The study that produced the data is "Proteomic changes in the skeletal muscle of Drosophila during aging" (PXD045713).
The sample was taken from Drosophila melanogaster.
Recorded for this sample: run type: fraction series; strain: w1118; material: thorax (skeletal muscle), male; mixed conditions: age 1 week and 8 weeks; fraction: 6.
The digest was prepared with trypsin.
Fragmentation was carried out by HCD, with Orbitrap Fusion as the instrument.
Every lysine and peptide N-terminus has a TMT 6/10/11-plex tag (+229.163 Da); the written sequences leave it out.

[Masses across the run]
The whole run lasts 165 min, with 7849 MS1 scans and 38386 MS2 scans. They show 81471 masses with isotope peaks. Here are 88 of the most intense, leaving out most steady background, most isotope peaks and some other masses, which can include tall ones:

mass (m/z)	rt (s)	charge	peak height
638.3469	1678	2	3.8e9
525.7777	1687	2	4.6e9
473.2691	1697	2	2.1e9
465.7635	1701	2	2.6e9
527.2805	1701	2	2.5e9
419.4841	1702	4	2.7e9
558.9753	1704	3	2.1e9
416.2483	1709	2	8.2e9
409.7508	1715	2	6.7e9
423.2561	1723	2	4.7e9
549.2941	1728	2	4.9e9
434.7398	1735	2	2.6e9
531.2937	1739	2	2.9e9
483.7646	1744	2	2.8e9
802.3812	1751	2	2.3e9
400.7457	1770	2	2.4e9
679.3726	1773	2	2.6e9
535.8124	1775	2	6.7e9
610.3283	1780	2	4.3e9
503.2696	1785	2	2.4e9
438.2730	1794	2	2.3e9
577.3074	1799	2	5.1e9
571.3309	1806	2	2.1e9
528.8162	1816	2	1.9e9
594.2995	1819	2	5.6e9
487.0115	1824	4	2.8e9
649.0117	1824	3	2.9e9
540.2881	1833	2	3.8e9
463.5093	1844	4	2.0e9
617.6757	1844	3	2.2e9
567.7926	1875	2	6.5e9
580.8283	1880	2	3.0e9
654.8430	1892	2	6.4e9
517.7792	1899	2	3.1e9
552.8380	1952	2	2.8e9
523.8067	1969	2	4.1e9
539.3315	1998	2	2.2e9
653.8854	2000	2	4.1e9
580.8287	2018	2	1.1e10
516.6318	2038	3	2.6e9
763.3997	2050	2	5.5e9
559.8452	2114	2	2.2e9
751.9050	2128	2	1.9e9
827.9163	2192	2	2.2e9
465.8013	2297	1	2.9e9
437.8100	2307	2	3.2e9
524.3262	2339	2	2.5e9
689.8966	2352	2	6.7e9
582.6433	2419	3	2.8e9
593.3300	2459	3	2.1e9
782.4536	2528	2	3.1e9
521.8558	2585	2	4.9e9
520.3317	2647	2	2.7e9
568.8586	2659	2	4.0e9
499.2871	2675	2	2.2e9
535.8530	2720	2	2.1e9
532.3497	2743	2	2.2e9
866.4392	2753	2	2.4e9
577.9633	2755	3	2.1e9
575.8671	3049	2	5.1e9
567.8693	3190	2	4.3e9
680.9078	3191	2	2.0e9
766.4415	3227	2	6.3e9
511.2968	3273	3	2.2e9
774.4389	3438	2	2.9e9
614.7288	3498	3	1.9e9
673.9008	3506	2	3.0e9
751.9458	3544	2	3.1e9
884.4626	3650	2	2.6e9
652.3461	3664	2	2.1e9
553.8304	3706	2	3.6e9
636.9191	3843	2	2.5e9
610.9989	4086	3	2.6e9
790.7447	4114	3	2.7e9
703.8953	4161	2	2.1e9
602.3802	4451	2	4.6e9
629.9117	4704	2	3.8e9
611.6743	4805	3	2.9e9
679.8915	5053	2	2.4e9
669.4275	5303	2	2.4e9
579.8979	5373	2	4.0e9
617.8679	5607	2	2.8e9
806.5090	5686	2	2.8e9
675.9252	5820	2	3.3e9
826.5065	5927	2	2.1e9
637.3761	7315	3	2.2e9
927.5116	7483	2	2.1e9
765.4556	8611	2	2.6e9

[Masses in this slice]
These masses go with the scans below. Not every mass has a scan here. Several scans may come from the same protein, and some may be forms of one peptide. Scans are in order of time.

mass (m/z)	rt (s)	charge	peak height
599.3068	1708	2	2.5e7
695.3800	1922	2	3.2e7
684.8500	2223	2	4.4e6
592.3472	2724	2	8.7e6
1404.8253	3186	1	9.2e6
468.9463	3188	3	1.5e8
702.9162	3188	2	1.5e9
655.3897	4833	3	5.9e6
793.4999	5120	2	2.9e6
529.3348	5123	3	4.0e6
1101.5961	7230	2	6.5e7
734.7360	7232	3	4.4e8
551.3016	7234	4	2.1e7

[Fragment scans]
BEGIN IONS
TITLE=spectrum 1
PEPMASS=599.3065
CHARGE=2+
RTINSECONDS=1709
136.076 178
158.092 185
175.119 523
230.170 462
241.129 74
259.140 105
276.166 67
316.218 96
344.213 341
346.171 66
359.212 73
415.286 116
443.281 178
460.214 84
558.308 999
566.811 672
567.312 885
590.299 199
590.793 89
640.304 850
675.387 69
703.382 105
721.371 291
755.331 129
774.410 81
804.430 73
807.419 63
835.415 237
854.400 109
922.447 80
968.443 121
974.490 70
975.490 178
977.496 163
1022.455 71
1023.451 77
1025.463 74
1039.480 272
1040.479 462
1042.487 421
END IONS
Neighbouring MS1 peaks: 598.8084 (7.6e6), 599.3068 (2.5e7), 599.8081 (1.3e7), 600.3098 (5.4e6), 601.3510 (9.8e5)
Best candidate: NVDYNSTR - confident
Protein: Ubiquitin carboxyl-terminal hydrolase 7 (Usp7, Q9VYQ8)
Interpreted peaks: 558.308 -> b3, 640.304 -> y5, 175.119 -> y1, 230.170 -> tag ion, 344.213 -> b1, 721.371 -> b4, 835.415 -> b5, 590.299 -> precursor-H2O(2+), 158.092 -> y1-NH3, 136.076 -> Imm-Y, 443.281 -> b2, 755.331 -> y6, 415.286 -> a2, 854.400 -> y7, 259.140 -> y2-NH3, 316.218 -> a1, 590.793 -> precursor-NH3(2+), 460.214 -> y4-NH3, 922.447 -> b6, 276.166 -> y2, 346.171 -> y3-NH3, 807.419 -> a5

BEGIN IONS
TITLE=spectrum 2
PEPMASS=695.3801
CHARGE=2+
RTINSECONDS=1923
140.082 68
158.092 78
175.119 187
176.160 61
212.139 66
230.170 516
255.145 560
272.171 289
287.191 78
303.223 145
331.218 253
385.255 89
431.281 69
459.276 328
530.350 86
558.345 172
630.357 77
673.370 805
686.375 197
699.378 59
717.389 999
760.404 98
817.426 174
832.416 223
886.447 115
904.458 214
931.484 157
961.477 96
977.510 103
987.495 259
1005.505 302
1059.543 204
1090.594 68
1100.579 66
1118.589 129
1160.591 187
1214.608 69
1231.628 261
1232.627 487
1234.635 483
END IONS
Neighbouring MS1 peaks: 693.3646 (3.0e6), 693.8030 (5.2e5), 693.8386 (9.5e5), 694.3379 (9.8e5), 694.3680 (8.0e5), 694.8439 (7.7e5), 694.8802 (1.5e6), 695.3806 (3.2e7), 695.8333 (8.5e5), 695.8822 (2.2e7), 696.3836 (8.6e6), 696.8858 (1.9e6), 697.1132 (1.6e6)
Best candidate: TQVDSGSTLPR - confident
Protein: Bloated, isoform D (blo, B7YZT7)
Interpreted peaks: 717.389 -> y7, 673.370 -> b4, 255.145 -> y2-NH3, 230.170 -> tag ion, 459.276 -> b2, 1005.505 -> b8, 272.171 -> y2, 987.495 -> b8-H2O, 331.218 -> b1, 832.416 -> y8, 904.458 -> b7, 1059.543 -> y10, 686.375 -> precursor-H2O(2+), 175.119 -> y1, 817.426 -> b6, 558.345 -> b3, 931.484 -> y9, 303.223 -> a1, 1118.589 -> b9, 886.447 -> b7-H2O, 977.510 -> a8, 760.404 -> b5, 385.255 -> y3, 530.350 -> a3, 158.092 -> y1-NH3, 630.357 -> y6, 431.281 -> a2, 1090.594 -> a9, 1100.579 -> b9-H2O, 699.378 -> y7-H2O

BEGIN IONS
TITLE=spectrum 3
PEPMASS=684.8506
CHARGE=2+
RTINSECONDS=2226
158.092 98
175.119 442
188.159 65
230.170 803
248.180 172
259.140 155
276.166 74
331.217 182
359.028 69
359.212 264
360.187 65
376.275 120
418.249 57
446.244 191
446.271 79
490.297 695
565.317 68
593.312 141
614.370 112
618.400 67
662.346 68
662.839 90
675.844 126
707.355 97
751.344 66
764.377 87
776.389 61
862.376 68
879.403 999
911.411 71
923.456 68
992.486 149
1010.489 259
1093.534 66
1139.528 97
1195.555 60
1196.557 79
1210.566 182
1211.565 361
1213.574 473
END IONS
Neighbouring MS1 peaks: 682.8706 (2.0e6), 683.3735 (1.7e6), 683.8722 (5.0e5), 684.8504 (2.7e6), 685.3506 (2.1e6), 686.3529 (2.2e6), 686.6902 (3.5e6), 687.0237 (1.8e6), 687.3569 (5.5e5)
Best candidate: ESFNGDLTTR - confident
Protein: Bloated, isoform D (blo, B7YZT7)
Interpreted peaks: 879.403 -> b6, 230.170 -> tag ion, 490.297 -> y4, 175.119 -> y1, 359.212 -> b1, 1010.489 -> y9, 446.244 -> b2, 331.217 -> a1, 259.140 -> y2-NH3, 992.486 -> b7, 593.312 -> b3, 675.844 -> precursor-H2O(2+), 158.092 -> y1-NH3, 707.355 -> b4, 764.377 -> b5, 276.166 -> y2, 565.317 -> a3, 862.376 -> b6-NH3, 923.456 -> y8, 662.346 -> y6, 1093.534 -> b8, 360.187 -> y3-NH3, 776.389 -> y7, 418.249 -> a2

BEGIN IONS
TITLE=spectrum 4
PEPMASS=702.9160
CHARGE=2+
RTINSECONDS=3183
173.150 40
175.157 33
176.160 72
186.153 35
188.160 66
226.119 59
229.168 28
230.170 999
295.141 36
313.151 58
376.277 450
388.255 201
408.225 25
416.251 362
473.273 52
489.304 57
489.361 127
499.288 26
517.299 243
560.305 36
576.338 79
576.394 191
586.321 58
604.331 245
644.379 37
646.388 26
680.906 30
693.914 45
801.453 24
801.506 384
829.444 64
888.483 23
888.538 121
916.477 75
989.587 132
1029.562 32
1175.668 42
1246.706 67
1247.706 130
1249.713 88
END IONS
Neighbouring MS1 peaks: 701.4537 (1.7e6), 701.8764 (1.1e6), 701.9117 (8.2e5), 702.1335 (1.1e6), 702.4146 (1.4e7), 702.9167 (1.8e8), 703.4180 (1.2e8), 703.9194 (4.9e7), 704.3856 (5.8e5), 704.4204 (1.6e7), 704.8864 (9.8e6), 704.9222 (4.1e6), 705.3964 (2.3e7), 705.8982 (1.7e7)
Best candidate: WTSPQSIK - confident
Protein: Multifunctional fusion protein (P5CDh1, Q8T3P0)
Interpreted peaks: 230.170 -> tag ion, 376.277 -> y1, 801.506 -> y5, 416.251 -> b1, 604.331 -> b3, 517.299 -> b2, 388.255 -> a1, 576.394 -> y3, 989.587 -> y7, 489.361 -> y2, 888.538 -> y6, 576.338 -> a3, 916.477 -> b6, 829.444 -> b5, 226.119 -> int(PQ), 313.151 -> int(SPQ), 586.321 -> b3-H2O, 489.304 -> a2, 693.914 -> precursor-H2O(2+), 295.141 -> int(SPQ-H2O), 1029.562 -> b7, 499.288 -> b2-H2O, 801.453 -> a5, 888.483 -> a6

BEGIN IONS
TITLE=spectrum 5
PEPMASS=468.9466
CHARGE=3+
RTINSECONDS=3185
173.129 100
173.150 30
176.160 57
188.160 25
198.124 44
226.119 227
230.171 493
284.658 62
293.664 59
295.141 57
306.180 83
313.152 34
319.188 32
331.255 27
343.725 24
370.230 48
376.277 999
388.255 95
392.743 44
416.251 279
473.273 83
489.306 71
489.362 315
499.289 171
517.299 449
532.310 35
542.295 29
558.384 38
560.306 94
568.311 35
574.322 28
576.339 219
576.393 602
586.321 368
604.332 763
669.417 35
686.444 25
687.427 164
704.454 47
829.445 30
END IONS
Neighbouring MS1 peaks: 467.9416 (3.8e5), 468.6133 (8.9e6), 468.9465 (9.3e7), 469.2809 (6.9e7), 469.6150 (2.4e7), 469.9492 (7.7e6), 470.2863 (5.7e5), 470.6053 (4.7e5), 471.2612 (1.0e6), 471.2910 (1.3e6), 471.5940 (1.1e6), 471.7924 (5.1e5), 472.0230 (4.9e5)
The same neutral mass as scan 4, in a different charge state and at about the same time. The peaks in common include scan 4's b1, b2, b3, b5, y1, y2 and y3.
Best candidate: WTSPQSIK - confident
Protein: Multifunctional fusion protein (P5CDh1, Q8T3P0)
Interpreted peaks: 376.277 -> y1, 604.332 -> b3, 576.393 -> y3, 230.171 -> tag ion, 517.299 -> b2, 586.321 -> b3-H2O, 489.362 -> y2, 416.251 -> b1, 226.119 -> int(PQ), 576.339 -> a3, 499.289 -> b2-H2O, 687.427 -> y4-NH3, 388.255 -> a1, 489.306 -> a2, 295.141 -> int(SPQ-H2O), 704.454 -> y4, 198.124 -> int(PQ-CO), 392.743 -> y5-NH3(2+), 558.384 -> y3-H2O, 313.152 -> int(SPQ), 829.445 -> b5, 686.444 -> y4-H2O, 343.725 -> y4-H2O(2+)

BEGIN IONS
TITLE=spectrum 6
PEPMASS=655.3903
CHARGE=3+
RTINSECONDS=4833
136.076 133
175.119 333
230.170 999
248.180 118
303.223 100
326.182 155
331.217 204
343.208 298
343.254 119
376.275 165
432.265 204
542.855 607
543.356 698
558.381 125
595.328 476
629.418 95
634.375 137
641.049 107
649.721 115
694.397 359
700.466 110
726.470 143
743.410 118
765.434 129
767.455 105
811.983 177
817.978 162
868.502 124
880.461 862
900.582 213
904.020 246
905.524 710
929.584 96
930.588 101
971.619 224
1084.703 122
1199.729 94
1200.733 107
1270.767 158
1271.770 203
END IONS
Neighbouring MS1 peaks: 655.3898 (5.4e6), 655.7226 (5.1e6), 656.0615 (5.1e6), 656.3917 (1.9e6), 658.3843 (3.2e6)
Best candidate: TTYVADLASLKPAR - confident
Protein: Dolichyl-diphosphooligosaccharide--protein glycosyltransferase subunit 2 (OstDelta, Q7K110)
Interpreted peaks: 230.170 -> tag ion, 880.461 -> b6, 543.356 -> y8(2+) M+1, 542.855 -> y8(2+), 595.328 -> b3, 694.397 -> b4, 175.119 -> y1, 343.208 -> y3, 971.619 -> y7, 900.582 -> y6, 331.217 -> b1, 432.265 -> b2, 1271.770 -> y10 M+1, 1270.767 -> y10, 326.182 -> y3-NH3, 136.076 -> Imm-Y, 765.434 -> b5, 558.381 -> int(SLK), 1084.703 -> y8, 649.721 -> precursor-NH3(3+), 700.466 -> y4, 1200.733 -> y9 M+1, 303.223 -> a1, 629.418 -> int(ASLK), 1199.729 -> y9

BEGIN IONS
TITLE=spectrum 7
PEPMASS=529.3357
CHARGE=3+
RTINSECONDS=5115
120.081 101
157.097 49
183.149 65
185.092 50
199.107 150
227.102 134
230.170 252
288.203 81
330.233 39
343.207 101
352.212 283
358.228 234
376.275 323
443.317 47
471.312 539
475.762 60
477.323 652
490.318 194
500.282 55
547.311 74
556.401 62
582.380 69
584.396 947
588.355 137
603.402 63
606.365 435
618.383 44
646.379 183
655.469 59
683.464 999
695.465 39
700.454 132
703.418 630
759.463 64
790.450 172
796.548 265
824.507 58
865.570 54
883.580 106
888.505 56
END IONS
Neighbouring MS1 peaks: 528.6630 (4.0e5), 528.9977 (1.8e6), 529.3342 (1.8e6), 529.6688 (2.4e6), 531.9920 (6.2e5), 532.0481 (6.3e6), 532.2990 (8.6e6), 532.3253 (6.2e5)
Best candidate: QLLVLSPETK - confident
Protein: Ubiquitin conjugation factor E4 A (Ube4A, Q9U4F8)
Interpreted peaks: 683.464 -> b4, 584.396 -> b3, 477.323 -> y2, 703.418 -> y4, 471.312 -> b2, 606.365 -> y3, 376.275 -> y1, 352.212 -> y4(2+), 796.548 -> b5, 230.170 -> tag ion, 358.228 -> b1, 790.450 -> y5, 199.107 -> int(PE-CO), 588.355 -> y3-H2O, 227.102 -> int(PE), 883.580 -> b6, 343.207 -> y4-H2O(2+), 556.401 -> a3, 655.469 -> a4, 865.570 -> b6-H2O, 185.092 -> int(SP), 157.097 -> int(SP-CO), 443.317 -> a2, 330.233 -> a1

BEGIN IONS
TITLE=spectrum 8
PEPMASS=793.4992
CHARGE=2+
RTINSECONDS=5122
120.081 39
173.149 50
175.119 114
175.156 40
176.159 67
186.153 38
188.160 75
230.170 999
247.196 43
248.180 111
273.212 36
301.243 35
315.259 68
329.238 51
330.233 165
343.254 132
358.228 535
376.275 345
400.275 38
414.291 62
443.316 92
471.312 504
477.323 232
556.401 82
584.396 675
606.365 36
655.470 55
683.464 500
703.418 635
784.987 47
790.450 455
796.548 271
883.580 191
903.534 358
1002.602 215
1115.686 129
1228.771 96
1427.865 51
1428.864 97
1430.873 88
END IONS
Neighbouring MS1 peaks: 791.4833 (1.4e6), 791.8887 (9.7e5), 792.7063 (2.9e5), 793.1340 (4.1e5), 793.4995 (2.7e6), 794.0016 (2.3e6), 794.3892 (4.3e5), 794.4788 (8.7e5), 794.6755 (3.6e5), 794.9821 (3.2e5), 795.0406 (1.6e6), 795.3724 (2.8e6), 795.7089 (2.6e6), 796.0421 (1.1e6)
Same neutral mass as scan 7, in a different charge state and at about the same time. The peaks in common include that scan's b4, b5, b6, y1, y2, y3, y4 and y5.
Best candidate: QLLVLSPETK - confident
Protein: Ubiquitin conjugation factor E4 A (Ube4A, Q9U4F8)
Interpreted peaks: 230.170 -> tag ion, 584.396 -> b3, 703.418 -> y4, 358.228 -> b1, 471.312 -> b2, 683.464 -> b4, 790.450 -> y5, 903.534 -> y6, 376.275 -> y1, 796.548 -> b5, 477.323 -> y2, 1002.602 -> y7, 883.580 -> b6, 330.233 -> a1, 1115.686 -> y8, 1228.771 -> y9, 443.316 -> a2, 556.401 -> a3, 655.470 -> a4, 784.987 -> precursor-NH3(2+), 606.365 -> y3

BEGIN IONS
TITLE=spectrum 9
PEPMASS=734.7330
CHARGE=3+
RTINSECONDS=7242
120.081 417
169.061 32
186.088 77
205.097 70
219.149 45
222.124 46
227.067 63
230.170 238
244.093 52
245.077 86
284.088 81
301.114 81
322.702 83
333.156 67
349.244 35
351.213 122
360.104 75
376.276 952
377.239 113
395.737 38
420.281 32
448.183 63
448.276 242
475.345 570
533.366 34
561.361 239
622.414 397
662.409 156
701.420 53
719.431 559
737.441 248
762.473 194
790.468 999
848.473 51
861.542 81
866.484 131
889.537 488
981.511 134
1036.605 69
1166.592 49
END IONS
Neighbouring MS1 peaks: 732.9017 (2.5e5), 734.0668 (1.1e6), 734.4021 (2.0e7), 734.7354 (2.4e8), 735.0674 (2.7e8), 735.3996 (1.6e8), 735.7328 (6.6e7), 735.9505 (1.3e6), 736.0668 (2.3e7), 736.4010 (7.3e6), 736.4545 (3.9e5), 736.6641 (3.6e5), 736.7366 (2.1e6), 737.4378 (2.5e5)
Best candidate: FALTGAVFGQDEDFVK - confident
Protein: Multifunctional fusion protein (P5CDh1, Q8T3P0)
Interpreted peaks: 790.468 -> b6, 376.276 -> y1, 475.345 -> y2, 719.431 -> b5, 889.537 -> b7, 120.081 -> Imm-F, 622.414 -> y3, 737.441 -> y4, 448.276 -> b2, 561.361 -> b3, 230.170 -> tag ion, 762.473 -> a6, 662.409 -> b4, 981.511 -> y6, 866.484 -> y5, 377.239 -> b1, 245.077 -> int(DE), 861.542 -> a7, 301.114 -> int(GQD), 186.088 -> int(GQ), 360.104 -> int(DED), 205.097 -> int(FG), 1036.605 -> b8, 333.156 -> int(FGQ), 448.183 -> int(FGQD), 227.067 -> int(DE-H2O), 701.420 -> b5-H2O, 244.093 -> int(QD), 848.473 -> y5-H2O, 1166.592 -> y8, 349.244 -> a1, 533.366 -> a3, 420.281 -> a2

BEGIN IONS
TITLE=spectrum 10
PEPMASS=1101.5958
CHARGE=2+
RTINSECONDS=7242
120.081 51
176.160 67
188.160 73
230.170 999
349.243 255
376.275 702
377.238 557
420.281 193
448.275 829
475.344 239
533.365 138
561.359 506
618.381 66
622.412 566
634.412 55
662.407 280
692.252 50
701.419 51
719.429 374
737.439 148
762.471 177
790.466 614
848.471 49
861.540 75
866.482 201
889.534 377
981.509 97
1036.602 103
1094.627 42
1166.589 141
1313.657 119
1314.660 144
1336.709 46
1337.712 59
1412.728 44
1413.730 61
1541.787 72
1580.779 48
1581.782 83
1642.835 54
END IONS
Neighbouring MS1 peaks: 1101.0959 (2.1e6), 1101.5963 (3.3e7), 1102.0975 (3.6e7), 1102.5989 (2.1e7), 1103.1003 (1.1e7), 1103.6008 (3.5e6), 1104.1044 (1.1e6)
The same neutral mass as scan 9, at another charge and at about the same time. The peaks in common include scan 9's b8, y1, y2, y3, y4, y5, y6 and y8.
Best candidate: FALTGAVFGQDEDFVK - confident
Protein: Multifunctional fusion protein (P5CDh1, Q8T3P0)
Interpreted peaks: 230.170 -> tag ion, 448.275 -> b2, 376.275 -> y1, 790.466 -> b6, 622.412 -> y3, 377.238 -> b1, 561.359 -> b3, 889.534 -> b7, 719.429 -> b5, 662.407 -> b4, 349.243 -> a1, 475.344 -> y2, 866.482 -> y5, 420.281 -> a2, 762.471 -> a6, 737.439 -> y4, 1314.660 -> y9 M+1, 1166.589 -> y8, 533.365 -> a3, 1313.657 -> y9, 1036.602 -> b8, 981.509 -> y6, 1581.782 -> b13 M+1, 861.540 -> a7, 1413.730 -> y10 M+1, 1337.712 -> b11 M+1, 634.412 -> a4, 701.419 -> b5-H2O, 120.081 -> Imm-F, 848.471 -> y5-H2O, 1580.779 -> b13, 1336.709 -> b11, 1412.728 -> y10

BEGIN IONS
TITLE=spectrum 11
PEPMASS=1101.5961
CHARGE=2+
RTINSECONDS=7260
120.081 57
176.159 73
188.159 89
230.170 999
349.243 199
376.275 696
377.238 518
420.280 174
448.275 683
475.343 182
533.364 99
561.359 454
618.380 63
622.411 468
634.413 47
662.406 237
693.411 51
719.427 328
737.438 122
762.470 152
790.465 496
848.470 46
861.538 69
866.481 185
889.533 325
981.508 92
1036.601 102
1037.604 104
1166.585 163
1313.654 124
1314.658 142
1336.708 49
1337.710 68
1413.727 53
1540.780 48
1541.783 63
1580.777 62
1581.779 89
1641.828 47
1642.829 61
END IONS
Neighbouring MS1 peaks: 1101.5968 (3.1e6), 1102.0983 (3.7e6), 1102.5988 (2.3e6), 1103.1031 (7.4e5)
Same neutral mass as scan 9, at another charge and at about the same time. The peaks in common include that scan's b8, y1, y2, y3, y4, y5, y6 and y8.
Best candidate: FALTGAVFGQDEDFVK - confident
Protein: Multifunctional fusion protein (P5CDh1, Q8T3P0)
Interpreted peaks: 230.170 -> tag ion, 376.275 -> y1, 448.275 -> b2, 377.238 -> b1, 790.465 -> b6, 622.411 -> y3, 561.359 -> b3, 719.427 -> b5, 889.533 -> b7, 662.406 -> b4, 349.243 -> a1, 866.481 -> y5, 475.343 -> y2, 420.280 -> a2, 1166.585 -> y8, 762.470 -> a6, 1314.658 -> y9 M+1, 1313.654 -> y9, 737.438 -> y4, 1037.604 -> b8 M+1, 1036.601 -> b8, 533.364 -> a3, 981.508 -> y6, 1581.779 -> b13 M+1, 861.538 -> a7, 1337.710 -> b11 M+1, 1541.783 -> y12 M+1, 1580.777 -> b13, 1642.829 -> y13 M+1, 120.081 -> Imm-F, 1336.708 -> b11, 1540.780 -> y12, 634.413 -> a4, 1641.828 -> y13, 848.470 -> y5-H2O

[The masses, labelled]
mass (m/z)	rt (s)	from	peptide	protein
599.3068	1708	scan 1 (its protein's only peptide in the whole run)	NVDYNSTR	Usp7 (rests on one peptide)
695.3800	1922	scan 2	TQVDSGSTLPR	blo
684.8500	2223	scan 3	ESFNGDLTTR	blo
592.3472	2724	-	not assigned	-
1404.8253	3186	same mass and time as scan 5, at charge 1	WTSPQSIK	P5CDh1
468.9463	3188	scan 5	WTSPQSIK	P5CDh1
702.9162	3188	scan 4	WTSPQSIK	P5CDh1
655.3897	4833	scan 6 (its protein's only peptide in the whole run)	TTYVADLASLKPAR	OstDelta (rests on one peptide)
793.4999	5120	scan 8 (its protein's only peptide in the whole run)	QLLVLSPETK	Ube4A (rests on one peptide)
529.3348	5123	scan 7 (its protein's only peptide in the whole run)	QLLVLSPETK	Ube4A (rests on one peptide)
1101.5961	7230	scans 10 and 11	FALTGAVFGQDEDFVK	P5CDh1
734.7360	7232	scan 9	FALTGAVFGQDEDFVK	P5CDh1
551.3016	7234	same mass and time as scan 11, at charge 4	FALTGAVFGQDEDFVK	P5CDh1

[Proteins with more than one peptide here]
- Scans 2 and 3: 2 peptides of Bloated, isoform D (blo, B7YZT7). These scans cover residues 511-521 and 641-650 of its 1269 residues.
- Scans 4, 5, 9, 10 and 11: 2 peptides of Multifunctional fusion protein (P5CDh1, Q8T3P0). These scans cover residues 486-501 and 551-558 of its 574 residues.